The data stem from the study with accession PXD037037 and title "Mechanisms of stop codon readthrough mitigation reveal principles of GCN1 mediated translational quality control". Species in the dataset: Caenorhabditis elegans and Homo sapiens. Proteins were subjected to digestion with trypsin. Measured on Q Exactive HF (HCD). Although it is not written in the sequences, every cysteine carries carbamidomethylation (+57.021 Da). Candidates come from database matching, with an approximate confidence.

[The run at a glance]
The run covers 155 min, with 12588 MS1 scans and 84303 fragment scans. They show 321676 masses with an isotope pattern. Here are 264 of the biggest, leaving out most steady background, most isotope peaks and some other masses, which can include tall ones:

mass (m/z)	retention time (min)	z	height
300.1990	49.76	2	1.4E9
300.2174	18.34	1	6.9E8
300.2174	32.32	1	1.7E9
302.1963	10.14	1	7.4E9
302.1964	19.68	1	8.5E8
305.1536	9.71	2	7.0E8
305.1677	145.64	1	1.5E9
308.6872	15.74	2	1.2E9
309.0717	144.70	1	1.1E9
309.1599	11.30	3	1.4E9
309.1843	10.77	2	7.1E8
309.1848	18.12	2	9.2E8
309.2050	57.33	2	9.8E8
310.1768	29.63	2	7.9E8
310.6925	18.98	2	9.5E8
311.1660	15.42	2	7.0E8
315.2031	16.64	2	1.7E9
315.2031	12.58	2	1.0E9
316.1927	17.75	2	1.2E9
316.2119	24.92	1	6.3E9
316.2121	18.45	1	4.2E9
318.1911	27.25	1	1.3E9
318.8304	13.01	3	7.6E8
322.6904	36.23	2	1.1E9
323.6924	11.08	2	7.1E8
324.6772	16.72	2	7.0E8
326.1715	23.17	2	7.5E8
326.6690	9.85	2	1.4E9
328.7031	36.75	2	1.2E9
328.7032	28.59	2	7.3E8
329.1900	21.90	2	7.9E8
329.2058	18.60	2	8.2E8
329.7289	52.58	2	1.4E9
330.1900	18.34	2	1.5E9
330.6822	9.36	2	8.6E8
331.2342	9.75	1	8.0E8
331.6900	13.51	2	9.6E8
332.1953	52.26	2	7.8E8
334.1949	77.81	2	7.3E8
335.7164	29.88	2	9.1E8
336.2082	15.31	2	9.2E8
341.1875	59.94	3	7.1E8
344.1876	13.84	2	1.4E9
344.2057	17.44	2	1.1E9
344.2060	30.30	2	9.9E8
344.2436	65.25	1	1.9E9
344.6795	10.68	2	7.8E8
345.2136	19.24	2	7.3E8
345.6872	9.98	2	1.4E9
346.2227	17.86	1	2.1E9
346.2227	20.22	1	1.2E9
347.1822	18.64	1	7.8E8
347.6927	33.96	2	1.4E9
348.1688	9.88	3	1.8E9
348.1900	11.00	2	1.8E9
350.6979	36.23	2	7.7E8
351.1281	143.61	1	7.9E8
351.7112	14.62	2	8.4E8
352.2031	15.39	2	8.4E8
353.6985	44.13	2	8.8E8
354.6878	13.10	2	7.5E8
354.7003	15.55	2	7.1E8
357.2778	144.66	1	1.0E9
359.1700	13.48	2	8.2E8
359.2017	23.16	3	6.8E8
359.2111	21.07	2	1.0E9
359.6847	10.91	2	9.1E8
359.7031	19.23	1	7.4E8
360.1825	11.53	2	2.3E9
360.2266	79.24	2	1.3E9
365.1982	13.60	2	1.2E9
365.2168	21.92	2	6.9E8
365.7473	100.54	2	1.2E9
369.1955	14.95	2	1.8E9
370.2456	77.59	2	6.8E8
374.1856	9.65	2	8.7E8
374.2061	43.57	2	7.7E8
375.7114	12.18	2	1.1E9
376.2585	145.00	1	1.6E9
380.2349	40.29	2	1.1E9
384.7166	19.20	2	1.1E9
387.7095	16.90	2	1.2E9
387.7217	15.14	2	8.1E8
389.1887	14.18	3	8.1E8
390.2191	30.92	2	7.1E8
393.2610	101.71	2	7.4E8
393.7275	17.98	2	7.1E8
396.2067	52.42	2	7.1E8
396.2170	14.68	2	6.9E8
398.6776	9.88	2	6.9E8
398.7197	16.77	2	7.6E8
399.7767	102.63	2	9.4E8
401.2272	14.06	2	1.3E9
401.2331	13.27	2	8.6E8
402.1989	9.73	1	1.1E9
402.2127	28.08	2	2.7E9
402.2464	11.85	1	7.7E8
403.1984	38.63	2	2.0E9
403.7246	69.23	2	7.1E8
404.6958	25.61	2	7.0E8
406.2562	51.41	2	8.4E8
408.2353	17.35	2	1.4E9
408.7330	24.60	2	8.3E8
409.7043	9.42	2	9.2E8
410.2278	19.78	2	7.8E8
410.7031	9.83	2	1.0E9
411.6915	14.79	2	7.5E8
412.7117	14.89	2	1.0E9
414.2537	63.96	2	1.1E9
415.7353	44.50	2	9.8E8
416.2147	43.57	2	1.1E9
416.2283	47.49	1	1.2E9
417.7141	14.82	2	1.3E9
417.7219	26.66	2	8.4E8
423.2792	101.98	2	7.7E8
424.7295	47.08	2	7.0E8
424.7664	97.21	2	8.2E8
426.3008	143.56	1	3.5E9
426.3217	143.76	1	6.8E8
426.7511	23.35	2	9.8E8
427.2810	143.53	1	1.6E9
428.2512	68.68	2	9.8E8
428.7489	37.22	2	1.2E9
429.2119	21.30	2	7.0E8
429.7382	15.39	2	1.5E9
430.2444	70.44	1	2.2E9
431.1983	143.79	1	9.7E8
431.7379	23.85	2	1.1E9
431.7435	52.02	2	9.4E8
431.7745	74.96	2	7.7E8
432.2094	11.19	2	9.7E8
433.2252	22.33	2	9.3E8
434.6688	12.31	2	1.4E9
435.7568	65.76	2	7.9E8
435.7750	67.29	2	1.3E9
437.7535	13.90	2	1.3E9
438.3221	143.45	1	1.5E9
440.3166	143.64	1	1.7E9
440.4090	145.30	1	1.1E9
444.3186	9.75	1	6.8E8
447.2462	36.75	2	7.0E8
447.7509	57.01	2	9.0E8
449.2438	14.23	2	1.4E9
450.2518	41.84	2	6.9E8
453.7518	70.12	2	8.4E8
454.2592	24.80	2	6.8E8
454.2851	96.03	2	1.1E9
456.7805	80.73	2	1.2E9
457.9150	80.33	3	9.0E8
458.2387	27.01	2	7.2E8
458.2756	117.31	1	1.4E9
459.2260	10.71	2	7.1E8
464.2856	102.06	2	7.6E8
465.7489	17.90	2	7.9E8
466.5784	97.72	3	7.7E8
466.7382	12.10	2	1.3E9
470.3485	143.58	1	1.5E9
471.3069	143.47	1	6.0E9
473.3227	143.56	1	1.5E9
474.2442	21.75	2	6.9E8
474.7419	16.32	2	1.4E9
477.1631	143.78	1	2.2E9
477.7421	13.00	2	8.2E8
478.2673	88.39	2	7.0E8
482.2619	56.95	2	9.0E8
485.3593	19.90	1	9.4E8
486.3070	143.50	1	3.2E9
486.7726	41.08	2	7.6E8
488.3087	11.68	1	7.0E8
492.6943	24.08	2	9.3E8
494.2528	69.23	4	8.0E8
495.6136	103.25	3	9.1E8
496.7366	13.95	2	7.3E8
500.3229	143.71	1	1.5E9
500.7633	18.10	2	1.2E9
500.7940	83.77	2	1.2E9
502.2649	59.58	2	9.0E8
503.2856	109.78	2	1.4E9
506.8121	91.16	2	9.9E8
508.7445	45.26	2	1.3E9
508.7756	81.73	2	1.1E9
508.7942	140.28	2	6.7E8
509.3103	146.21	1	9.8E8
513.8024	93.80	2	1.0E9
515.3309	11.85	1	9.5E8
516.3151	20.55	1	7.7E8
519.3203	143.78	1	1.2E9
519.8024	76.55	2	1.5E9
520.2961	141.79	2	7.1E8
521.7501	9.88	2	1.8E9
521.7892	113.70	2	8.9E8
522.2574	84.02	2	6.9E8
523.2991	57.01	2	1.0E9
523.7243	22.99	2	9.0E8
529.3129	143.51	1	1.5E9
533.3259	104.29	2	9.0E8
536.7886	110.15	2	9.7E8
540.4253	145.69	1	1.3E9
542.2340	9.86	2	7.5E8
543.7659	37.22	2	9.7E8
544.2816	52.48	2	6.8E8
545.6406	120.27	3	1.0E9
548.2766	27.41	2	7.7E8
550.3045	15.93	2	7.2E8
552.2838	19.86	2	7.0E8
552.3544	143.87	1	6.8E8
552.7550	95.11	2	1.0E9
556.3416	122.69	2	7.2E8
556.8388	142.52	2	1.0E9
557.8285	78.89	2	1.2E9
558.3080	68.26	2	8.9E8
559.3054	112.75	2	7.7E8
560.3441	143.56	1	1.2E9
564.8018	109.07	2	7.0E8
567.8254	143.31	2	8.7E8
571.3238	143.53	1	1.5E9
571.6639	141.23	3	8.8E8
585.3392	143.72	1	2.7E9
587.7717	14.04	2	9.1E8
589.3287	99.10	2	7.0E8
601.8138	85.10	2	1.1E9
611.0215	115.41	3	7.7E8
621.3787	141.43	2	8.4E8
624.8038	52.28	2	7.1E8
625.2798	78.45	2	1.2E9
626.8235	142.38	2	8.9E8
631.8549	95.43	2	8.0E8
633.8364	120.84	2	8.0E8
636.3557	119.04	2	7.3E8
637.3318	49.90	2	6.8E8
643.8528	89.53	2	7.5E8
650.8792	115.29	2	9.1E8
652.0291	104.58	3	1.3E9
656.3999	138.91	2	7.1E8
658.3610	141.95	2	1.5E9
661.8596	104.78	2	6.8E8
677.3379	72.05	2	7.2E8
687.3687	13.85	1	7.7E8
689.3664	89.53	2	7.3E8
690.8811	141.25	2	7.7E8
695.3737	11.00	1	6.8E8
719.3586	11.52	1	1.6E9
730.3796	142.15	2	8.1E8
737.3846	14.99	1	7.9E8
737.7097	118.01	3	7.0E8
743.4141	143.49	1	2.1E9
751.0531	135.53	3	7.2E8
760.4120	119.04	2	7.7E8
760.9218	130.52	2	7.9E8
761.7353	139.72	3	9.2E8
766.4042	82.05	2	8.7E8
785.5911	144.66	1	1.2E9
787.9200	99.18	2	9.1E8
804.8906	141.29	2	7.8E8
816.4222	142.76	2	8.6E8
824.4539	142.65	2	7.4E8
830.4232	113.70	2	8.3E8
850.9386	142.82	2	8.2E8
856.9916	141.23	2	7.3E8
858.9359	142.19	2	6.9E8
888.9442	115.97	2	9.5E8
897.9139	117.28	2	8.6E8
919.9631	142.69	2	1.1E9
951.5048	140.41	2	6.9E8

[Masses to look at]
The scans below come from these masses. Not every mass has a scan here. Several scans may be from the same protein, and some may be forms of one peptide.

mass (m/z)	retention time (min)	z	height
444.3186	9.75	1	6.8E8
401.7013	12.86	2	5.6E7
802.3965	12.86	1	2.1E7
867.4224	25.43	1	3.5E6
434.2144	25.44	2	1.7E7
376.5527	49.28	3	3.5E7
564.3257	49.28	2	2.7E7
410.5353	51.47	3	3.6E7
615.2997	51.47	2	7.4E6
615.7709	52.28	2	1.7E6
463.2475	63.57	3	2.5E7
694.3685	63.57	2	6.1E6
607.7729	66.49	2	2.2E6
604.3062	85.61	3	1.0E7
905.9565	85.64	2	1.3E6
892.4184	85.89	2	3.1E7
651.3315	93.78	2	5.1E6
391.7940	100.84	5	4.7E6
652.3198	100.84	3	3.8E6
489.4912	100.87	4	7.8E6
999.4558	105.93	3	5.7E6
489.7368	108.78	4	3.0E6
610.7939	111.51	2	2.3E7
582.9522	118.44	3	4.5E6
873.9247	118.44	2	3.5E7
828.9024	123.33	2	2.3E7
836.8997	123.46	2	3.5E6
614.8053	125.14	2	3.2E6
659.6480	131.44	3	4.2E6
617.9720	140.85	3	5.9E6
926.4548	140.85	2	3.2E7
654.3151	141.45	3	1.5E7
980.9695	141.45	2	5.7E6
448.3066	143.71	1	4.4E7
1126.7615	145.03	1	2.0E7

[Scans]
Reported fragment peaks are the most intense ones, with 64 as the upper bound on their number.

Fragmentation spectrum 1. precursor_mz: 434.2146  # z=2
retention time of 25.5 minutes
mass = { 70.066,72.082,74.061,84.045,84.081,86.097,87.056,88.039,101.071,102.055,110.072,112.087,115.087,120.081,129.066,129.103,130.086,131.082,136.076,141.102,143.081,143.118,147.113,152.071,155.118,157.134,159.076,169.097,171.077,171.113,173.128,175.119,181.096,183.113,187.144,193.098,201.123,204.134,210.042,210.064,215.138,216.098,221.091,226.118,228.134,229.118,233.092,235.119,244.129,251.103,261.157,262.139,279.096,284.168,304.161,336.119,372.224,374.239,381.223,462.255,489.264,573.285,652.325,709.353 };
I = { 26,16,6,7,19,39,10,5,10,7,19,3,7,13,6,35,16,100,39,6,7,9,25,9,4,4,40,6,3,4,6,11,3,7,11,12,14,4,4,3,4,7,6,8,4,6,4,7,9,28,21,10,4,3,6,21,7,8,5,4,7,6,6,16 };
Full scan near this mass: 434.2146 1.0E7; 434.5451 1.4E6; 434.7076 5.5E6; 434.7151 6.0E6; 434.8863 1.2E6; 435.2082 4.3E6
Fragment matches: 147.113 (y1 +K) | 261.157 (y2 +N) | 374.239 (y3 +L) | 489.264 (y4 +D) | 652.325 (y5 +Y) | 709.353 (y6 +G) | 159.076 (b2 +SA) | 216.098 (b3 +G) | 129.103 (y1-18) | 130.086 (y1-17) | 244.129 (y2-17) | 131.082 (a2) | 101.071 (AG-28 internal) | 129.066 (AG internal) | 193.098 (GY-28 internal) | 201.123 (DL-28 internal) | 221.091 (GY internal) | 228.134 (LN internal) | 229.118 (DL internal) | 251.103 (YD-28 internal) | 279.096 (YD internal) | 336.119 (GYD internal) | 84.081 (immonium K-17) | 86.097 (immonium L/I) | 87.056 (immonium N) | 88.039 (immonium D) | 136.076 (immonium Y)
Suggested sequence: SAGYDLNK, probability 0.99

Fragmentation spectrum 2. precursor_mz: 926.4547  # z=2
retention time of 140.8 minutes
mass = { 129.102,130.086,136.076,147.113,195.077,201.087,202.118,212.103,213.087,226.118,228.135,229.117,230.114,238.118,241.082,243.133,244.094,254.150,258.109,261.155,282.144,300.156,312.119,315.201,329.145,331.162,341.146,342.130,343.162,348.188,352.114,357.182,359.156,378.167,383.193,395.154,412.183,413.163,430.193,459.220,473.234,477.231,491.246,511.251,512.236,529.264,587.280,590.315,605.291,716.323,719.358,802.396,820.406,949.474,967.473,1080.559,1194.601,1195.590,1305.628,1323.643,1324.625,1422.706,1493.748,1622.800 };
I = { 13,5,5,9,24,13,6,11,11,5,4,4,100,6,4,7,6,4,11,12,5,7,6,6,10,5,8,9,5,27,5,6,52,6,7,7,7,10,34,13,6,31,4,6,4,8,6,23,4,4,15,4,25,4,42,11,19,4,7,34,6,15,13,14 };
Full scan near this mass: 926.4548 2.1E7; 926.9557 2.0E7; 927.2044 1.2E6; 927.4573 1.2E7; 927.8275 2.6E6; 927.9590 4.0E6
Fragment matches: 147.113 (y1 +K) | 261.155 (y2 +N) | 348.188 (y3 +S) | 477.231 (y4 +E) | 590.315 (y5 +I) | 719.358 (y6 +E) | 820.406 (y7 +T) | 967.473 (y8 +F) | 1080.559 (y9 +I) | 1194.601 (y10 +N) | 1323.643 (y11 +E) | 1422.706 (y12 +V) | 1493.748 (y13 +A) | 1622.800 (y14 +E) | 230.114 (b2 +TQ) | 359.156 (b3 +E) | 430.193 (b4 +A) | 529.264 (b5 +V) | 129.102 (y1-18) | 130.086 (y1-17) | 459.220 (y4-18) | 802.396 (y7-18) | 1305.628 (y11-18) | 212.103 (b2-18) | 213.087 (b2-17) | 341.146 (b3-18) | 342.130 (b3-17) | 412.183 (b4-18) | 413.163 (b4-17) | 511.251 (b5-18) | 512.236 (b5-17) | 202.118 (a2) | 331.162 (a3) | 201.087 (EA internal) | 228.135 (NI internal) | 229.117 (VE internal) | 243.133 (EI internal) | 244.094 (EN internal) | 258.109 (QE internal) | 282.144 (EAV-18 internal) | 300.156 (EAV internal) | 329.145 (QEA internal) | 343.162 (VEN internal) | 378.167 (FTE internal)
Suggested sequence: TQEAVENIFTEIESNK, probability 0.99

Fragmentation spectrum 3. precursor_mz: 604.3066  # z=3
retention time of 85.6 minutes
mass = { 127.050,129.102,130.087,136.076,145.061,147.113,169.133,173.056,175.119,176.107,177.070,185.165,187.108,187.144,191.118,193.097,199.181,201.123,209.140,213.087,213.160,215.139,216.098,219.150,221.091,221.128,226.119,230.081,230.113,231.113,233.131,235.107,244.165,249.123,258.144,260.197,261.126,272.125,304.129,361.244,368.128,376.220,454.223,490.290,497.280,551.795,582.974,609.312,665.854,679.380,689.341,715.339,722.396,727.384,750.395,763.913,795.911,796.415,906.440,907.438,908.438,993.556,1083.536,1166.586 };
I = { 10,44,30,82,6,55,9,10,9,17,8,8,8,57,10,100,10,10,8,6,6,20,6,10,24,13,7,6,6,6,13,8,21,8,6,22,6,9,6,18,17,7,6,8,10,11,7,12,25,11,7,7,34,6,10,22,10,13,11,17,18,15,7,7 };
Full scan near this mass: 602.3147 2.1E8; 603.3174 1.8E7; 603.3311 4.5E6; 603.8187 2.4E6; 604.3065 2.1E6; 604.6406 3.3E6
Fragment matches: 147.113 (y1 +K) | 260.197 (y2 +L) | 361.244 (y3 +T) | 490.290 (y4 +E) | 551.795 (y9^2) | 609.312 (y10^2 +D) | 665.854 (y11^2 +L) | 722.396 (y12^2 +L) | 795.911 (y13^2 +M(ox)) | 221.091 (b2 +GY) | 368.128 (b3 +M(ox)) | 129.102 (y1-18) | 130.087 (y1-17) | 763.913 (y13-64^2) | 304.129 (b3-64) | 193.097 (a2) | 582.974 (parent-64^3) | 187.144 (TL-28 internal) | 215.139 (TL internal) | 233.131 (M(ox)L-28 internal) | 261.126 (M(ox)L internal) | 136.076 (immonium Y) | 796.415 (y13^2 13C)
Suggested sequence: GYM(ox)LLDRENNVETLK, probability 0.99

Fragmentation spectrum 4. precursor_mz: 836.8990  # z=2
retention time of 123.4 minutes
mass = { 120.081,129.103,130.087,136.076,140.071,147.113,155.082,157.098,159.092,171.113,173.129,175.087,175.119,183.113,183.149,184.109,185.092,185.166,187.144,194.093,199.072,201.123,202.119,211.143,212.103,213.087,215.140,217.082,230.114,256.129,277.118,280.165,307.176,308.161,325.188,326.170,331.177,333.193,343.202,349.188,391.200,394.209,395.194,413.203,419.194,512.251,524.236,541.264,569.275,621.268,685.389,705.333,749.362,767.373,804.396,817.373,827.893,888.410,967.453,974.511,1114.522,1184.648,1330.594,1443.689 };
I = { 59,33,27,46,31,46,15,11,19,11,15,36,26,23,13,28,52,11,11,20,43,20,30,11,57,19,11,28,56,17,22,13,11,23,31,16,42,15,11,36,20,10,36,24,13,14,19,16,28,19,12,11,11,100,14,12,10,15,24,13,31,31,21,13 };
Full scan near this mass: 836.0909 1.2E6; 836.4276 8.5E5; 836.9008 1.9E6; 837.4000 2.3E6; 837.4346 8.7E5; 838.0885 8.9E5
Fragment matches: 147.113 (y1 +K) | 349.188 (y2 +W(ox)) | 512.251 (y3 +Y) | 569.275 (y4 +G) | 767.373 (y6 +PT) | 967.453 (y8 +EA) | 1114.522 (y9 +F) | 1330.594 (y11 +SE) | 1443.689 (y12 +L) | 230.114 (b2 +QT) | 343.202 (b3 +L) | 129.103 (y1-18) | 130.087 (y1-17) | 331.177 (y2-18) | 749.362 (y6-18) | 212.103 (b2-18) | 213.087 (b2-17) | 325.188 (b3-18) | 326.170 (b3-17) | 413.203 (b4-17) | 541.264 (b5-18) | 817.373 (b7-18) | 888.410 (b8-18) | 202.119 (a2) | 827.893 (parent-18^2) | 173.129 (LS-28 internal) | 183.113 (LS-18 internal) | 187.144 (TL-28 internal) | 199.072 (SE-18 internal) | 201.123 (LS internal) | 215.140 (TL internal) | 217.082 (SE internal) | 256.129 (PTG internal) | 277.118 (EF internal) | 419.194 (PTGY internal) | 621.268 (PTGYW(ox) internal) | 120.081 (immonium F) | 136.076 (immonium Y) | 159.092 (immonium W)
Suggested sequence: QTLSEFEAPTGYW(ox)K, probability 0.75; or something unlisted, probability 0.25

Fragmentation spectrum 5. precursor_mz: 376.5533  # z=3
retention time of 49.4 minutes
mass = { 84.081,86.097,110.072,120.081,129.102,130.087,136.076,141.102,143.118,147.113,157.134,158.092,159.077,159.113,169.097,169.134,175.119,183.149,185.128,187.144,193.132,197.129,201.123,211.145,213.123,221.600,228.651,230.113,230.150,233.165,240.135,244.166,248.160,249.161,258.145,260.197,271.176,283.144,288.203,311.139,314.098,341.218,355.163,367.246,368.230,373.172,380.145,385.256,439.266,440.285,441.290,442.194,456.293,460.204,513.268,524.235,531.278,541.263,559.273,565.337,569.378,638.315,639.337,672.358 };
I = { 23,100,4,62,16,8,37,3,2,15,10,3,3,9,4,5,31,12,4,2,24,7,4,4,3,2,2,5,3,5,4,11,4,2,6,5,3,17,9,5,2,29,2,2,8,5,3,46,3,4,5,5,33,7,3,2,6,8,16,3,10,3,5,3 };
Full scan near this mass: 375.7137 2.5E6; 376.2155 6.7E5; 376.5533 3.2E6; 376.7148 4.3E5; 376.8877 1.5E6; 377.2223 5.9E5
Fragment matches: 175.119 (y1 +R) | 288.203 (y2 +I) | 385.256 (y3 +P) | 193.132 (y3^2) | 456.293 (y4 +A) | 228.651 (y4^2) | 569.378 (y5 +I) | 258.145 (b2 +KE) | 373.172 (b3 +D) | 460.204 (b4 +S) | 559.273 (b5 +V) | 672.358 (b6 +I) | 158.092 (y1-17) | 271.176 (y2-17) | 367.246 (y3-18) | 368.230 (y3-17) | 439.266 (y4-17) | 240.135 (b2-18) | 355.163 (b3-18) | 442.194 (b4-18) | 221.600 (b4-18^2) | 541.263 (b5-18) | 230.150 (a2) | 531.278 (a5) | 141.102 (AP-28 internal) | 157.134 (IA-28 internal) | 169.097 (AP internal) | 183.149 (PI-28 internal) | 185.128 (IA internal) | 211.145 (PI internal) | 84.081 (immonium K-17) | 86.097 (immonium L/I)
Suggested sequence: KEDSVIAPIR, probability 0.99

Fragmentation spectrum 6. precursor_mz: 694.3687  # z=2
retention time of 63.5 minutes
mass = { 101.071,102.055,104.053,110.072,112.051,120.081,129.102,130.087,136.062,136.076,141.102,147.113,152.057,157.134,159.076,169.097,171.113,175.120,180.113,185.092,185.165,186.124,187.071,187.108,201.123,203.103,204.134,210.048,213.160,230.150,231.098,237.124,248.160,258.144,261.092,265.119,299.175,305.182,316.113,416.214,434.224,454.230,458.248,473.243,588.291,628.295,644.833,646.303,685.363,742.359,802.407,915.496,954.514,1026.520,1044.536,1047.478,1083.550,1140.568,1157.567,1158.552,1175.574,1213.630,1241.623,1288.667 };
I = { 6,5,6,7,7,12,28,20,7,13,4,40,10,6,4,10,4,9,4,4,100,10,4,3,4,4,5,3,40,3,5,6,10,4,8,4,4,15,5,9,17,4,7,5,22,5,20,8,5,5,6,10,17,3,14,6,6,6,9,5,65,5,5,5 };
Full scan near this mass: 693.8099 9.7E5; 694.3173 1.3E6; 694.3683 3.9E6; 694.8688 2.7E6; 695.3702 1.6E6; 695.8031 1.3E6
Fragment matches: 147.113 (y1 +K) | 248.160 (y2 +T) | 305.182 (y3 +G) | 434.224 (y4 +E) | 646.303 (y6 +PD) | 802.407 (y7 +R) | 915.496 (y8 +I) | 458.248 (y8^2) | 1044.536 (y9 +E) | 1175.574 (y10 +M) | 588.291 (y10^2) | 1288.667 (y11 +I) | 644.833 (y11^2) | 213.160 (b2 +VI) | 473.243 (b4 +ME) | 954.514 (b8) | 1083.550 (b9 +E) | 1140.568 (b10 +G) | 1241.623 (b11 +T) | 129.102 (y1-18) | 130.087 (y1-17) | 230.150 (y2-18) | 416.214 (y4-18) | 628.295 (y6-18) | 1026.520 (y9-18) | 1157.567 (y10-18) | 1158.552 (y10-17) | 185.165 (a2) | 1213.630 (a11) | 685.363 (parent-18^2) | 159.076 (GT internal) | 187.071 (EG internal) | 261.092 (ME internal) | 102.055 (immonium E) | 104.053 (immonium M)
Suggested sequence: VIMEIRPDEGTK, probability 0.99

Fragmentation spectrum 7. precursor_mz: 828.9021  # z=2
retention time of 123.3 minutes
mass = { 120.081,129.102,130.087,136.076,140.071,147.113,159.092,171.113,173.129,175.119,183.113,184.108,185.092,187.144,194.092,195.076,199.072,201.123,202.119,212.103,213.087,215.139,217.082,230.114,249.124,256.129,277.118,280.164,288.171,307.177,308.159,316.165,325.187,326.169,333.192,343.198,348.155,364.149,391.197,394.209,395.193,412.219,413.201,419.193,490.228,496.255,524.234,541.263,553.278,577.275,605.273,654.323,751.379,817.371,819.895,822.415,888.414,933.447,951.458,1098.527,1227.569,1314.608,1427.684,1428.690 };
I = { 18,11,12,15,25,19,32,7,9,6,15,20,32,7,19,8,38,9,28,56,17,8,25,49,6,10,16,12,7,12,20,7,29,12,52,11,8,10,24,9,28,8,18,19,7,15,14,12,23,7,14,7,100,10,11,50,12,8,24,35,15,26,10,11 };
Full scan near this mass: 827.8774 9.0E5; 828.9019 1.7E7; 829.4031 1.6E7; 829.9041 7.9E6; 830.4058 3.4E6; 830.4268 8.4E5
Fragment matches: 147.113 (y1 +K) | 333.192 (y2 +W) | 496.255 (y3 +Y) | 553.278 (y4 +G) | 654.323 (y5 +T) | 751.379 (y6 +P) | 822.415 (y7 +A) | 951.458 (y8 +E) | 1098.527 (y9 +F) | 1227.569 (y10 +E) | 1314.608 (y11 +S) | 1427.684 (y12 +L) | 230.114 (b2 +QT) | 343.198 (b3 +L) | 129.102 (y1-18) | 130.087 (y1-17) | 316.165 (y2-17) | 933.447 (y8-18) | 212.103 (b2-18) | 213.087 (b2-17) | 325.187 (b3-18) | 326.169 (b3-17) | 412.219 (b4-18) | 413.201 (b4-17) | 541.263 (b5-18) | 817.371 (b7-18) | 888.414 (b8-18) | 202.119 (a2) | 819.895 (parent-18^2) | 173.129 (LS-28 internal) | 183.113 (LS-18 internal) | 187.144 (TL-28 internal) | 199.072 (SE-18 internal) | 201.123 (LS internal) | 215.139 (TL internal) | 217.082 (SE internal) | 249.124 (EF-28 internal) | 256.129 (PTG internal) | 277.118 (EF internal) | 348.155 (FEA internal) | 364.149 (SEF internal) | 419.193 (PTGY internal) | 605.273 (PTGYW internal) | 120.081 (immonium F) | 136.076 (immonium Y) | 159.092 (immonium W) | 1428.690 (y12 13C)
Suggested sequence: QTLSEFEAPTGYWK, probability 0.99

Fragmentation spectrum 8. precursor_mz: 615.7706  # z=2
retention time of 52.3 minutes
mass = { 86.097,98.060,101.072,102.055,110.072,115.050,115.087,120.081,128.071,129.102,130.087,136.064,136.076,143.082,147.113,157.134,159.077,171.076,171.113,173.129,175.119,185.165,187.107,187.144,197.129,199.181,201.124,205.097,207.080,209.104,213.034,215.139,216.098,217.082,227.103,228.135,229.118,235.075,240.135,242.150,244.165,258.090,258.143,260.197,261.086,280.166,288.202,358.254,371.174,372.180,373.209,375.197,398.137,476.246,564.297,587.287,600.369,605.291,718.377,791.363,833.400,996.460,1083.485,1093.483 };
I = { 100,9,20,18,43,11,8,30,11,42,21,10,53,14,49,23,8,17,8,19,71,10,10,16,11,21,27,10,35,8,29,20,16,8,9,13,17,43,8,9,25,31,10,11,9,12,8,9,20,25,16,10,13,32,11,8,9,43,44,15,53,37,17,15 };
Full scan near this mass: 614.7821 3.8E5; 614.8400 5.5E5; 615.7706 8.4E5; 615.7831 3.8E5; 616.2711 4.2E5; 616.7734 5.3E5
Fragment matches: 175.119 (y1 +R) | 375.197 (y3 +AE) | 476.246 (y4 +T) | 605.291 (y5 +E) | 718.377 (y6 +L) | 833.400 (y7 +D) | 996.460 (y8 +Y) | 1083.485 (y9 +S) | 235.075 (b2 +M(ox)S) | 398.137 (b3 +Y) | 587.287 (y5-18) | 171.076 (b2-64) | 207.080 (a2) | 201.124 (DL-28 internal) | 229.118 (DL internal) | 86.097 (immonium L/I) | 102.055 (immonium E) | 136.076 (immonium Y)
Suggested sequence: M(ox)SYDLETAER, probability 0.99

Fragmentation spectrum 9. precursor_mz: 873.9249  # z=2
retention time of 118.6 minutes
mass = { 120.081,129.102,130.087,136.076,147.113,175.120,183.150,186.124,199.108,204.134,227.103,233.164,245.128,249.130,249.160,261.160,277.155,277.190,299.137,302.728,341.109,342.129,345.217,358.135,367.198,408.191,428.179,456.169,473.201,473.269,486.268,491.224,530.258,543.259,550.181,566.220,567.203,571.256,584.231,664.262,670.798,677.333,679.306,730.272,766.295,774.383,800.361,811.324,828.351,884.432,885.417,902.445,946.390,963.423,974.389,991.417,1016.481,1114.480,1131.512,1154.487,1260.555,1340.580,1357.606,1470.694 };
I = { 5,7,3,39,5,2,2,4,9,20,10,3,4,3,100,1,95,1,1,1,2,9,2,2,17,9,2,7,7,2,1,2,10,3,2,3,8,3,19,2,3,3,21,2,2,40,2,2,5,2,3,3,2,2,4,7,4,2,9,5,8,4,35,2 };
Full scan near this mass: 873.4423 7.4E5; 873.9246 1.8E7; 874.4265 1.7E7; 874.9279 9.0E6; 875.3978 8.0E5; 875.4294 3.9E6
Fragment matches: 147.113 (y1 +K) | 204.134 (y2 +G) | 367.198 (y3 +Y) | 530.258 (y4 +Y) | 677.333 (y5 +F) | 774.383 (y6 +P) | 902.445 (y7 +Q) | 1016.481 (y8 +N) | 1131.512 (y9 +D) | 1260.555 (y10 +E) | 1357.606 (y11 +P) | 679.306 (y11^2) | 1470.694 (y12 +I) | 277.155 (b2 +IY) | 129.102 (y1-18) | 130.087 (y1-17) | 186.124 (y2-18) | 885.417 (y7-17) | 1114.480 (y9-17) | 1340.580 (y11-17) | 670.798 (y11-17^2) | 249.160 (a2) | 199.108 (PE-28 internal) | 227.103 (PE internal) | 245.128 (PF internal) | 342.129 (PED internal) | 358.135 (DNQ internal) | 408.191 (PFY internal) | 571.256 (PFYY internal) | 584.231 (PEDNQ internal) | 120.081 (immonium F) | 136.076 (immonium Y)
Suggested sequence: IYIPEDNQPFYYGK, probability 0.99

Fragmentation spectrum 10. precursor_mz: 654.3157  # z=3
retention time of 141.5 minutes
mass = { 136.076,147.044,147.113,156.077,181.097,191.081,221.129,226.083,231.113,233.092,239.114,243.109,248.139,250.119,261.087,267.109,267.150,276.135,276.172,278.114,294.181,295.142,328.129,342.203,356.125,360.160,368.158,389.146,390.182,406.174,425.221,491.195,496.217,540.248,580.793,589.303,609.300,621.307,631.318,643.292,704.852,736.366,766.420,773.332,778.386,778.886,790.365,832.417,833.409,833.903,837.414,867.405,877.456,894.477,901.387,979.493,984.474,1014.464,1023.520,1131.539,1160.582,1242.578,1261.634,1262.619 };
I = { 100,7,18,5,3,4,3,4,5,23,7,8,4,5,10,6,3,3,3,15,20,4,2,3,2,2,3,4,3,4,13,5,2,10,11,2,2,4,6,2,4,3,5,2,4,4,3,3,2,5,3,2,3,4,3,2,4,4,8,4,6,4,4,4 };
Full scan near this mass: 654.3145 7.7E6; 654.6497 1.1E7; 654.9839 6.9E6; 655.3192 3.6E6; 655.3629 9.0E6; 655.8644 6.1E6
Fragment matches: 147.113 (y1 +K) | 294.181 (y2 +F) | 425.221 (y3 +M) | 540.248 (y4 +D) | 766.420 (y6 +LL) | 894.477 (y7 +Q) | 1023.520 (y8 +E) | 1160.582 (y9 +H) | 580.793 (y9^2) | 1261.634 (y10 +T) | 631.318 (y10^2) | 704.852 (y11^2 +F) | 778.386 (y12^2 +F) | 278.114 (b2 +YN) | 406.174 (b3 +Q) | 276.172 (y2-18) | 877.456 (y7-17) | 833.409 (y13-18^2) | 833.903 (y13-17^2) | 261.087 (b2-17) | 389.146 (b3-17) | 250.119 (a2) | 239.114 (TH internal) | 243.109 (NQ internal) | 248.139 (QF-28 internal) | 267.109 (HE internal) | 267.150 (FF-28 internal) | 276.135 (QF internal) | 295.142 (FF internal) | 342.203 (LLD internal) | 360.160 (LDM internal) | 368.158 (THE internal) | 496.217 (THEQ internal) | 136.076 (immonium Y) | 778.886 (y12^2 13C)
Suggested sequence: YNQFFTHEQLLDMFK, probability 0.99

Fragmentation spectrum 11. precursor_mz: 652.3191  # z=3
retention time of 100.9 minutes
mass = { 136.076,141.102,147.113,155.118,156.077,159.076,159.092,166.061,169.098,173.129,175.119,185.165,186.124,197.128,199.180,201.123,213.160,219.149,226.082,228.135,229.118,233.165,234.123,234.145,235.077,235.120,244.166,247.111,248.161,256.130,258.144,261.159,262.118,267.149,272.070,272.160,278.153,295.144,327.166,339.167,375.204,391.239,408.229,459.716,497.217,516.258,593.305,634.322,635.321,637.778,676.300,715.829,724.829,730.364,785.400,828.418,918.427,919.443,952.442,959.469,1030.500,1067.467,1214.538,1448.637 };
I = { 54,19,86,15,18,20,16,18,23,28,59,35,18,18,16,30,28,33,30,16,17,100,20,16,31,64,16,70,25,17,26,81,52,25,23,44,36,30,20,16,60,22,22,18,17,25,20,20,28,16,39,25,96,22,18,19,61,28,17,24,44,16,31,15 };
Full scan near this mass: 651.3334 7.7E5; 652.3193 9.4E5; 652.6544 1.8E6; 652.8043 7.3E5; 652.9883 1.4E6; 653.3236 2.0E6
Fragment matches: 147.113 (y1 +K) | 952.442 (y8) | 1067.467 (y9 +D) | 1214.538 (y10 +F) | 676.300 (y11^2 +H) | 1448.637 (y12 +P) | 724.829 (y12^2) | 261.159 (b2 +IF) | 408.229 (b3 +F) | 267.149 (y2-17) | 715.829 (y12-18^2) | 233.165 (a2) | 258.144 (LSG internal) | 497.217 (PHFD internal)
Suggested sequence: IFFVPHFDHNCLSGHK, probability 0.99

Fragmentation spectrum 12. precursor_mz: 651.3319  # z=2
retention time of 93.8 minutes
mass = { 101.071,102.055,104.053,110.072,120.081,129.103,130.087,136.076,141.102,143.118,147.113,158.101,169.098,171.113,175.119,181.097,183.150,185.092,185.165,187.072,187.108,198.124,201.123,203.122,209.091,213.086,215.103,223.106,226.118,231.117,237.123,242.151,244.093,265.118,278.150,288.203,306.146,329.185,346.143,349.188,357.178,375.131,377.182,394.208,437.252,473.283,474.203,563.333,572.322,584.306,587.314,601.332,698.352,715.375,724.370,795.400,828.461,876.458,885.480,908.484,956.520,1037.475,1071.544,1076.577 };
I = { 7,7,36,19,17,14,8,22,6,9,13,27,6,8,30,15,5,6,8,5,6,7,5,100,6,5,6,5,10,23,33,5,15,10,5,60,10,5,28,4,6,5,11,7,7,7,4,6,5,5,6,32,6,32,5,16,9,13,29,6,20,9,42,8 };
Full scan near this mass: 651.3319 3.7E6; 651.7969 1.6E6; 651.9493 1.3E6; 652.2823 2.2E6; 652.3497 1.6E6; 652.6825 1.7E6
Fragment matches: 175.119 (y1 +R) | 288.203 (y2 +L) | 601.332 (y5 +PTD) | 715.375 (y6 +N) | 828.461 (y7 +I) | 885.480 (y8 +G) | 956.520 (y9 +A) | 1071.544 (y10 +D) | 231.117 (b2 +MV) | 346.143 (b3 +D) | 474.203 (b5 +AG) | 584.306 (y5-17) | 698.352 (y6-17) | 349.188 (y6-18^2) | 203.122 (a2) | 143.118 (GI-28 internal) | 171.113 (GI internal) | 187.072 (DA internal) | 187.108 (VD-28 internal) | 215.103 (VD internal) | 242.151 (AGI internal) | 244.093 (DAG internal) | 357.178 (DAGI internal) | 104.053 (immonium M)
Suggested sequence: MVDAGINPTDLR, probability 0.99

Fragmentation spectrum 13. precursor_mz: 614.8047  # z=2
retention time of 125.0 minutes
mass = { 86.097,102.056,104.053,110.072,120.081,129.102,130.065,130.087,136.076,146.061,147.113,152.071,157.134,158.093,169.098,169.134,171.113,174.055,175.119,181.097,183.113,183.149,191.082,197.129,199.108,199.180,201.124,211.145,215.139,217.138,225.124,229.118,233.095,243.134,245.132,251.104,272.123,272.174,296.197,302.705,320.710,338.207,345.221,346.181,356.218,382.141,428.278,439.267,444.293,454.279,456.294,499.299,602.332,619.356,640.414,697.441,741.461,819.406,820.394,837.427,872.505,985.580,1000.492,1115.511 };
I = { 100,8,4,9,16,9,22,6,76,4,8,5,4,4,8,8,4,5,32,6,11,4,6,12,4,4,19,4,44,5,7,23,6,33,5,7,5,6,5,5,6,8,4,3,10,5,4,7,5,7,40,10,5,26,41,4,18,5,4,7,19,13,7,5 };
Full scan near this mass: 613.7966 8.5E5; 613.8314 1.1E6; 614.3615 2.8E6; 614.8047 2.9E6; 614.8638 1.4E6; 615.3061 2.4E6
Fragment matches: 175.119 (y1 +R) | 456.294 (y4 +PAI) | 619.356 (y5 +Y) | 837.427 (y6 +W(diox)) | 1000.492 (y7 +Y) | 1115.511 (y8 +D) | 229.118 (b2 +LD) | 158.093 (y1-17) | 439.267 (y4-17) | 602.332 (y5-17) | 820.394 (y6-17) | 201.124 (a2) | 169.098 (PA internal) | 382.141 (YW(diox) internal) | 86.097 (immonium L/I) | 136.076 (immonium Y)
Suggested sequence: LDYW(diox)YPAIR, probability 0.90

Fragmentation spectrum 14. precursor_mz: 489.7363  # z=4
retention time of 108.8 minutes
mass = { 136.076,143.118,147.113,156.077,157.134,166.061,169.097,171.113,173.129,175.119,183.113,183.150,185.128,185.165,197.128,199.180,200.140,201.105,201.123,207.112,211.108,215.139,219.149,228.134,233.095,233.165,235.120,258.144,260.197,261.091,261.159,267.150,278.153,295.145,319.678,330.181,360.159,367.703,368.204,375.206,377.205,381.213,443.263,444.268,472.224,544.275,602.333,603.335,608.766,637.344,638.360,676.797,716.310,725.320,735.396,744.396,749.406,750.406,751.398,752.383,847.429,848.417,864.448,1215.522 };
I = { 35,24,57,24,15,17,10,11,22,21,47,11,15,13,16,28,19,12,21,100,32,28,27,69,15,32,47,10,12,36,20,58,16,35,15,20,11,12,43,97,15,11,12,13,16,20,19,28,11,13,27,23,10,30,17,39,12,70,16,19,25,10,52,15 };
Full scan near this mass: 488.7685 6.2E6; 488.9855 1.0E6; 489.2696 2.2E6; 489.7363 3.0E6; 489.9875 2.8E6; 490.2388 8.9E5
Fragment matches: 147.113 (y1 +K) | 1215.522 (y10) | 676.797 (y11^2 +H) | 725.320 (y12^2 +P) | 261.159 (b2 +IF) | 716.310 (y12-18^2) | 233.165 (a2)
Suggested sequence: IFFVPHFDHN(deam)CLSGHK, probability 0.40; or something unlisted, probability 0.60

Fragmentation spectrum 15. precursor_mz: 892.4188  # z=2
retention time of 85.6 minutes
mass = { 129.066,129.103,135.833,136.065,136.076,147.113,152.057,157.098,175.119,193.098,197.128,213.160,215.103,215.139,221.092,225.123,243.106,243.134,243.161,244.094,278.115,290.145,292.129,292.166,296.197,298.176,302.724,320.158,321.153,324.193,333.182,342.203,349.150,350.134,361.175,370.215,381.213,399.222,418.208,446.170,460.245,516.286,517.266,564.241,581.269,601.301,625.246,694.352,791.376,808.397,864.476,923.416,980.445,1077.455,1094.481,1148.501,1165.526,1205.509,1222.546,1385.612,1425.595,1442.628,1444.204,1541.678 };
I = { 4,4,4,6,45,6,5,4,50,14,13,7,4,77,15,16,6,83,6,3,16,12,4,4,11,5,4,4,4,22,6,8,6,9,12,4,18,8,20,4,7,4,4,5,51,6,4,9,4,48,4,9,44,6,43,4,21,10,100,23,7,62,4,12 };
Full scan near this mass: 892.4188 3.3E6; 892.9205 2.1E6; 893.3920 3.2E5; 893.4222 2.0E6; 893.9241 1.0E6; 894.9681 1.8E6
Fragment matches: 175.119 (y1 +R) | 290.145 (y2 +D) | 418.208 (y3 +Q) | 581.269 (y4 +Y) | 694.352 (y5 +I) | 808.397 (y6 +N) | 923.416 (y7 +D) | 980.445 (y8 +G) | 1094.481 (y9 +N) | 1165.526 (y10 +A) | 1222.546 (y11 +G) | 1385.612 (y12 +Y) | 1442.628 (y13 +G) | 243.134 (b2 +EL) | 342.203 (b3 +V) | 399.222 (b4 +G) | 564.241 (y4-17) | 791.376 (y6-17) | 1077.455 (y9-17) | 1148.501 (y10-17) | 1205.509 (y11-17) | 1425.595 (y13-17) | 225.123 (b2-18) | 324.193 (b3-18) | 381.213 (b4-18) | 601.301 (b6-18) | 215.139 (a2) | 129.066 (GA internal) | 129.103 (VG-28 internal) | 157.098 (VG internal) | 193.098 (GY-28 internal) | 213.160 (LV internal) | 221.092 (GY internal) | 244.094 (QD internal) | 278.115 (GYG internal) | 292.129 (YQ internal) | 320.158 (VGY internal) | 349.150 (GYGA internal) | 136.076 (immonium Y)
Suggested sequence: ELVGYGANGDNIYQDR, probability 0.99

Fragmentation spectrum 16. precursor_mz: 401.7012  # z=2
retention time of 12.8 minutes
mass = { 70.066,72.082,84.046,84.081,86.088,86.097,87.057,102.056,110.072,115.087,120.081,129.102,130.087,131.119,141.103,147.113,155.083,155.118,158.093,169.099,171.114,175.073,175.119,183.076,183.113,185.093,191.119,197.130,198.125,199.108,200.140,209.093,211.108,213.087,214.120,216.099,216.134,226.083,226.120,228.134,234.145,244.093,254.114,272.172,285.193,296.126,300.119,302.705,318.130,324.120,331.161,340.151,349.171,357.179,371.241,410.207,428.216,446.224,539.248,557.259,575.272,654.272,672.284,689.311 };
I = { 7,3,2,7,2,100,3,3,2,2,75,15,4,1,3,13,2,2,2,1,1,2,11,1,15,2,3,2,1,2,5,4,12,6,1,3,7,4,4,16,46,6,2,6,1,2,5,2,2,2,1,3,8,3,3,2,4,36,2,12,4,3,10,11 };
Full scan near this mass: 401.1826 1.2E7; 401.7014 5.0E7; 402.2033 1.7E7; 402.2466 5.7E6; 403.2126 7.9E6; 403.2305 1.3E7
Fragment matches: 147.113 (y1 +K) | 234.145 (y2 +S) | 349.171 (y3 +D) | 446.224 (y4 +P) | 575.272 (y5 +E) | 689.311 (y6 +N) | 228.134 (b2 +LN) | 357.179 (b3 +E) | 129.102 (y1-18) | 130.087 (y1-17) | 216.134 (y2-18) | 331.161 (y3-18) | 428.216 (y4-18) | 557.259 (y5-18) | 672.284 (y6-17) | 211.108 (b2-17) | 340.151 (b3-17) | 200.140 (a2) | 185.093 (PD-28 internal) | 213.087 (PD internal) | 216.099 (NE-28 internal) | 226.083 (NE-18 internal) | 244.093 (NE internal) | 300.119 (PDS internal) | 70.066 (immonium P) | 84.046 (immonium E-18) | 84.081 (immonium K-17) | 86.097 (immonium L/I) | 87.057 (immonium N) | 102.056 (immonium E)
Suggested sequence: LNEPDSK, probability 0.99

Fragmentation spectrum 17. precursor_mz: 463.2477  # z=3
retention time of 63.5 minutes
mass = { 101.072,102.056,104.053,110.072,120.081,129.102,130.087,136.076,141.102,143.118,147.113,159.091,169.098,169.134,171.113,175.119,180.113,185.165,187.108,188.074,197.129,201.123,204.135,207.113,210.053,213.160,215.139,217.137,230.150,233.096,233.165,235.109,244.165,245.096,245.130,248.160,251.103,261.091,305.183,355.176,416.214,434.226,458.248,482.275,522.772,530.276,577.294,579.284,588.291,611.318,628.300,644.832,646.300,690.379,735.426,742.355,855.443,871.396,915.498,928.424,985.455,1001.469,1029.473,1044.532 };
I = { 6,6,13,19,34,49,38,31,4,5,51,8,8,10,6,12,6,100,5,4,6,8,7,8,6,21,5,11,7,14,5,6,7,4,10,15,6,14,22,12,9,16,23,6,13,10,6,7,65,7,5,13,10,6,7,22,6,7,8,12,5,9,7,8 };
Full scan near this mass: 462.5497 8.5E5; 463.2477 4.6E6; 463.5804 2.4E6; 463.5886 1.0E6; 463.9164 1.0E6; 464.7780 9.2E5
The same neutral mass as scan 6, at another charge and at about the same time. Shared peaks include scan 6's y3, y4, y6, y8, y8^2, y9, y10^2 and y11^2.
Fragment matches: 147.113 (y1 +K) | 248.160 (y2 +T) | 305.183 (y3 +G) | 434.226 (y4 +E) | 646.300 (y6 +PD) | 915.498 (y8 +IR) | 458.248 (y8^2) | 1044.532 (y9 +E) | 522.772 (y9^2) | 588.291 (y10^2 +M) | 644.832 (y11^2 +I) | 213.160 (b2 +VI) | 129.102 (y1-18) | 130.087 (y1-17) | 230.150 (y2-18) | 416.214 (y4-18) | 628.300 (y6-18) | 579.284 (y10-18^2) | 185.165 (a2) | 217.137 (IM-28 internal) | 233.096 (ME-28 internal) | 245.130 (IM internal) | 261.091 (ME internal) | 482.275 (IRPD internal) | 530.276 (MEIR internal) | 102.056 (immonium E) | 104.053 (immonium M)
Suggested sequence: VIMEIRPDEGTK, probability 0.99

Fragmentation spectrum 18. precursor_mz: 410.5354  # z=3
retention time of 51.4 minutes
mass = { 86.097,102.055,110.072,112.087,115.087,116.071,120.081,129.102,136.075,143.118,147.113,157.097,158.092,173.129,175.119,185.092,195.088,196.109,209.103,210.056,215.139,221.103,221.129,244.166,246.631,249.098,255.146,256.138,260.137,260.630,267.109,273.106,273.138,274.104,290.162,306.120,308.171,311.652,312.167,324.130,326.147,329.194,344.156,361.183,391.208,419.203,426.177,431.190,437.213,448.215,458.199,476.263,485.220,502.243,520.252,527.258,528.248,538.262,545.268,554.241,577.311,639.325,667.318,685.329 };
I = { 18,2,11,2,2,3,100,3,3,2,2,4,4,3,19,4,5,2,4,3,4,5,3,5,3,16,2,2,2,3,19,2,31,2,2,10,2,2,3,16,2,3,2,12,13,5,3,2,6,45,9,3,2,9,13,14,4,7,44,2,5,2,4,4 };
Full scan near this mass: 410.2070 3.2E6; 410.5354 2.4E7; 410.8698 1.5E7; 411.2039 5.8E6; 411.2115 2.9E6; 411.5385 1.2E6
Fragment matches: 175.119 (y1 +R) | 361.183 (y3 +GE) | 448.215 (y4 +S) | 545.268 (y5 +P) | 273.138 (y5^2) | 267.109 (b2 +EH) | 324.130 (b3 +G) | 437.213 (b4 +I) | 538.262 (b5 +T) | 685.329 (b6 +F) | 528.248 (b10^2) | 158.092 (y1-17) | 344.156 (y3-17) | 431.190 (y4-17) | 527.258 (y5-18) | 249.098 (b2-18) | 306.120 (b3-18) | 419.203 (b4-18) | 520.252 (b5-18) | 260.630 (b5-18^2) | 667.318 (b6-18) | 102.055 (a1) | 157.097 (PS-28 internal) | 185.092 (PS internal) | 195.088 (HG internal) | 215.139 (IT internal) | 274.104 (SGE internal) | 308.171 (HGI internal) | 86.097 (immonium L/I) | 110.072 (immonium H) | 112.087 (immonium R-17) | 120.081 (immonium F)
Suggested sequence: EHGITFPSGER, probability 0.99

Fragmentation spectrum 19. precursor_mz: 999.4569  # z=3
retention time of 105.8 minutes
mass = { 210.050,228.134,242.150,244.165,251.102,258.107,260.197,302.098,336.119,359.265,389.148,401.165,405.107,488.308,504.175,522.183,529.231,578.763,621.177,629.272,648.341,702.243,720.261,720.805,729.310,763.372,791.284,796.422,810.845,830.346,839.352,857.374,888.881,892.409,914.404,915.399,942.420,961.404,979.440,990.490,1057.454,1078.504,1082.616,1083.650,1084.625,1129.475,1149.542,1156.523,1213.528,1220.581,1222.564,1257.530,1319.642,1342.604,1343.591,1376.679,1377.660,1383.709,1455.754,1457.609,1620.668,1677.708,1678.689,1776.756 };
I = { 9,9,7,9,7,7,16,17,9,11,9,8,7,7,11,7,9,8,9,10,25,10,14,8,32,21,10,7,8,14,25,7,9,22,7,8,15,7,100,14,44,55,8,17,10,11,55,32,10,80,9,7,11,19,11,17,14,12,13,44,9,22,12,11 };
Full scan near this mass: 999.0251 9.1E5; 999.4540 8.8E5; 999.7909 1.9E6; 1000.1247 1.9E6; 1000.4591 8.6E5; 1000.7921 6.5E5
Fragment matches: 260.197 (y2 +LK) | 359.265 (y3 +V) | 488.308 (y4 +E) | 648.341 (y5 +C) | 763.372 (y6 +D) | 892.409 (y7 +E) | 979.440 (y8 +S) | 1078.504 (y9 +V) | 1149.542 (y10 +A) | 1220.581 (y11 +A) | 1319.642 (y12 +V) | 1376.679 (y13 +G) | 942.420 (b9) | 1057.454 (b10 +D) | 529.231 (b10^2) | 1156.523 (b11 +V) | 578.763 (b11^2) | 1213.528 (b12 +G) | 1342.604 (b13 +E) | 1457.609 (b14 +D) | 729.310 (b14^2) | 1620.668 (b15 +Y) | 810.845 (b15^2) | 1677.708 (b16 +G) | 839.352 (b16^2) | 1776.756 (b17 +V) | 888.881 (b17^2) | 720.805 (b14-17^2) | 830.346 (b16-18^2) | 915.399 (b18-18^2) | 228.134 (GVA internal) | 242.150 (VAA internal) | 258.107 (EQ internal) | 302.098 (GED internal) | 336.119 (DYG internal) | 389.148 (CEV internal) | 401.165 (EDVG internal) | 405.107 (EDC internal) | 504.175 (DCEV internal)
Suggested sequence: AEQGAAREEDVGEDYGVAAVSEDCEVLK, probability 0.99

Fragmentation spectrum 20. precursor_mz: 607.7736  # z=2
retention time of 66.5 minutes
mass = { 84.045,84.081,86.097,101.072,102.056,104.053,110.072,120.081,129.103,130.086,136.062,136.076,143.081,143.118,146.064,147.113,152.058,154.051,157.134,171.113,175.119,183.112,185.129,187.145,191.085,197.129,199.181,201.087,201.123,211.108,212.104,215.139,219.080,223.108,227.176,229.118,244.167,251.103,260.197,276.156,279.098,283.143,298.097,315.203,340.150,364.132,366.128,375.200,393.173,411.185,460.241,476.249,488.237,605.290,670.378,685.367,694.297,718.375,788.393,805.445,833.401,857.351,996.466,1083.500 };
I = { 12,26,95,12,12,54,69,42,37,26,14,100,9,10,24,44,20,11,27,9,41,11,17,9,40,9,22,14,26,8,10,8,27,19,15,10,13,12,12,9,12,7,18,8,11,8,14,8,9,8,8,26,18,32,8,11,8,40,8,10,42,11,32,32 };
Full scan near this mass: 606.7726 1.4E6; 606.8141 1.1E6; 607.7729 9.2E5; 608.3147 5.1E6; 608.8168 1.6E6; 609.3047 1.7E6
Relative to scan 8, the neutral mass is about 15.99 Da lighter. Recurring here: scan 8's y1, y3, y4, y5, y6, y7, y8 and y9. Shifted by that mass: scan 8's b2 to 219.080.
Fragment matches: 175.119 (y1 +R) | 375.200 (y3 +AE) | 476.249 (y4 +T) | 605.290 (y5 +E) | 718.375 (y6 +L) | 833.401 (y7 +D) | 996.466 (y8 +Y) | 1083.500 (y9 +S) | 219.080 (b2 +MS) | 364.132 (b3-18) | 191.085 (a2) | 201.087 (AE internal) | 201.123 (DL-28 internal) | 223.108 (SY-28 internal) | 229.118 (DL internal) | 251.103 (SY internal) | 279.098 (YD internal) | 366.128 (SYD internal) | 84.045 (immonium E-18) | 86.097 (immonium L/I) | 102.056 (immonium E) | 104.053 (immonium M) | 136.076 (immonium Y)
Suggested sequence: MSYDLETAER, probability 0.99

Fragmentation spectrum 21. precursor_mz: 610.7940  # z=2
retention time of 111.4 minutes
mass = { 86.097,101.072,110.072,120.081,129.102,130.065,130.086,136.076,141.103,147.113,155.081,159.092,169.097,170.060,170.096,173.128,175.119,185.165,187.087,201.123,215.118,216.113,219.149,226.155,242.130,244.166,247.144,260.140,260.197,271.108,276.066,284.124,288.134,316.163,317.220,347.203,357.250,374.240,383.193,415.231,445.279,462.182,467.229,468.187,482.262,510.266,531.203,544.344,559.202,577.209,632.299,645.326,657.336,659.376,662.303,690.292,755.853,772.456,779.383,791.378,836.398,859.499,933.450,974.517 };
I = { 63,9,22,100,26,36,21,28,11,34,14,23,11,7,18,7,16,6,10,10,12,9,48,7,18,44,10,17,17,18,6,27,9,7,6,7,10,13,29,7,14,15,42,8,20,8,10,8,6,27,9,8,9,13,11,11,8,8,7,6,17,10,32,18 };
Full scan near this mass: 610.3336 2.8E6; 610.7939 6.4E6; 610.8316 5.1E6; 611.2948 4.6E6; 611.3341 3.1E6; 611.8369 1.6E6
Fragment matches: 147.113 (y1 +K) | 244.166 (y2 +P) | 357.250 (y3 +L) | 779.383 (y6 +FCD) | 836.398 (y7 +G) | 933.450 (y8 +P) | 467.229 (y8^2) | 288.134 (b2 +WT) | 129.102 (y1-18) | 130.086 (y1-17) | 226.155 (y2-18) | 260.140 (a2) | 462.182 (PGFC internal) | 577.209 (PGFCD internal) | 690.292 (PGFCDL internal) | 86.097 (immonium L/I) | 120.081 (immonium F) | 159.092 (immonium W)
Suggested sequence: WTPGFCDLPK, probability 0.99
Likely also present: VFDSIDVAGGLK/2 at m/z 610.83, with 247.144 (b2) | 260.197 (y2) | 317.220 (y3) | 374.240 (y4) | 445.279 (y5) | 544.344 (y6) | 659.376 (y7) | 772.456 (y8) | 974.517 (y10)

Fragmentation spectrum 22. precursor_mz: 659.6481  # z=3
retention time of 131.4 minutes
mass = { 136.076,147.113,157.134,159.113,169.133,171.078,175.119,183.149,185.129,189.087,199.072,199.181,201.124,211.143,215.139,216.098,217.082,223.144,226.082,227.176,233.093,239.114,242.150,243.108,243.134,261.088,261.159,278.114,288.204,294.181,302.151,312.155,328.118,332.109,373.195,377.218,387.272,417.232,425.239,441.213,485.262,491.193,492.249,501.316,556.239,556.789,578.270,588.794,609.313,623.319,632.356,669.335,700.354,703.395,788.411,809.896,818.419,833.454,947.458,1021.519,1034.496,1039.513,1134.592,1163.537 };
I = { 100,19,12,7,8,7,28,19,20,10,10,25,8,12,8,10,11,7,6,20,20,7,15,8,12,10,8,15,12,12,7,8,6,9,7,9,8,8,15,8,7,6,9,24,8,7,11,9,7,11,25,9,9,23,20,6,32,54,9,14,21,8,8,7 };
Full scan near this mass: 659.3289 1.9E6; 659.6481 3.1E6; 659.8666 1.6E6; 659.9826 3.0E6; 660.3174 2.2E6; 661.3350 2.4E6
Against scan 10, this peptide measures about 16.00 Da heavier. Recurring here: scan 10's b2, y1 and y2. Shifted by that mass, divided by the ion's charge: that scan's y3 to 441.213, y4 to 556.239, y8 to 1039.513, y9^2 to 588.794.
Fragment matches: 147.113 (y1 +K) | 294.181 (y2 +F) | 441.213 (y3 +M(ox)) | 556.239 (y4 +D) | 669.335 (y5 +L) | 1039.513 (y8 +EQL) | 588.794 (y9^2 +H) | 278.114 (b2 +YN) | 377.218 (y3-64) | 492.249 (y4-64) | 1021.519 (y8-18) | 556.789 (y9-64^2) | 261.088 (b2-17) | 136.076 (immonium Y)
Suggested sequence: YNQFFTHEQLLDM(ox)FK, probability 0.99

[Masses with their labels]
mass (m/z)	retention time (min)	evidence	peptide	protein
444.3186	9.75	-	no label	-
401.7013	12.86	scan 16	LNEPDSK	fasn-1
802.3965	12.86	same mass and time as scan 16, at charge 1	LNEPDSK	fasn-1
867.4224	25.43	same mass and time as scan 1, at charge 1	SAGYDLNK	vha-2
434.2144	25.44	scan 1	SAGYDLNK	vha-2
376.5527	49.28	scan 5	KEDSVIAPIR	cox-4
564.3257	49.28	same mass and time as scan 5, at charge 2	KEDSVIAPIR	cox-4
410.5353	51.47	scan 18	EHGITFPSGER	fasn-1
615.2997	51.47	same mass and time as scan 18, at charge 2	EHGITFPSGER	fasn-1
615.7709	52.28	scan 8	M(ox)SYDLETAER	vha-2
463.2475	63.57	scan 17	VIMEIRPDEGTK	fasn-1
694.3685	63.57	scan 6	VIMEIRPDEGTK	fasn-1
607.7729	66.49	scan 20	MSYDLETAER	vha-2
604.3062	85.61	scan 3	GYM(ox)LLDRENNVETLK	fasn-1
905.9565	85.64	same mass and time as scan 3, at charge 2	GYM(ox)LLDRENNVETLK	fasn-1
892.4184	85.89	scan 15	ELVGYGANGDNIYQDR	cox-4
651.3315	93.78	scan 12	MVDAGINPTDLR	fasn-1
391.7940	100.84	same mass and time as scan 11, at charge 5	IFFVPHFDHNCLSGHK	fasn-1
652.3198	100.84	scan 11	IFFVPHFDHNCLSGHK	fasn-1
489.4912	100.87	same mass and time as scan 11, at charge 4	IFFVPHFDHNCLSGHK	fasn-1
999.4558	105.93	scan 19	AEQGAAREEDVGEDYGVAAVSEDCEVLK	fasn-1
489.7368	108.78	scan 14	IFFVPHFDHN(deam)CLSGHK (only a guess)	fasn-1, if the peptide is right
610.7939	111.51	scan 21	WTPGFCDLPK	fasn-1
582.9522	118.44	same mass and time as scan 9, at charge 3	IYIPEDNQPFYYGK	fasn-1
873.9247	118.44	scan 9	IYIPEDNQPFYYGK	fasn-1
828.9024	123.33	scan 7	QTLSEFEAPTGYWK	cox-4
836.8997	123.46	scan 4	QTLSEFEAPTGYW(ox)K (uncertain)	cox-4, if the peptide is right
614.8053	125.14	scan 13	LDYW(diox)YPAIR	cox-4
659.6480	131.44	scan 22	YNQFFTHEQLLDM(ox)FK	fasn-1
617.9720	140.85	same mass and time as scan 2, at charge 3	TQEAVENIFTEIESNK	fasn-1
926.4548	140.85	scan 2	TQEAVENIFTEIESNK	fasn-1
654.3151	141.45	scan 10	YNQFFTHEQLLDMFK	fasn-1
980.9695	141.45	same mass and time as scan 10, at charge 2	YNQFFTHEQLLDMFK	fasn-1
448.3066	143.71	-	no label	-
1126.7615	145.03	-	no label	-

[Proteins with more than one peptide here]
- Scans 1, 8 and 20: 2 peptides of V-type proton ATPase 16 kDa proteolipid subunit c 2 (vha-2, C0HLB3). These scans cover residues 1-10 and 87-94 of its 161 residues.
- Scans 2, 3, 6, 9, 10, 11, 12, 16, 17, 18, 19, 21 and 22: 11 peptides of Fatty acid synthase (fasn-1, P91871). These scans cover residues 76-85, 126-137, 294-304, 465-480, 504-518, 1004-1017, 1163-1178, 1444-1458, 1515-1521, 1945-1956 and 2559-2586 of its 2613 residues. Scan 14 may belong here too.
- Scans 5, 7, 13 and 15: 4 peptides of Cytochrome c oxidase subunit 4 (cox-4, Q9U329). These scans cover residues 34-58, 61-70 and 95-108 of its 175 residues. Scan 4 may belong here too.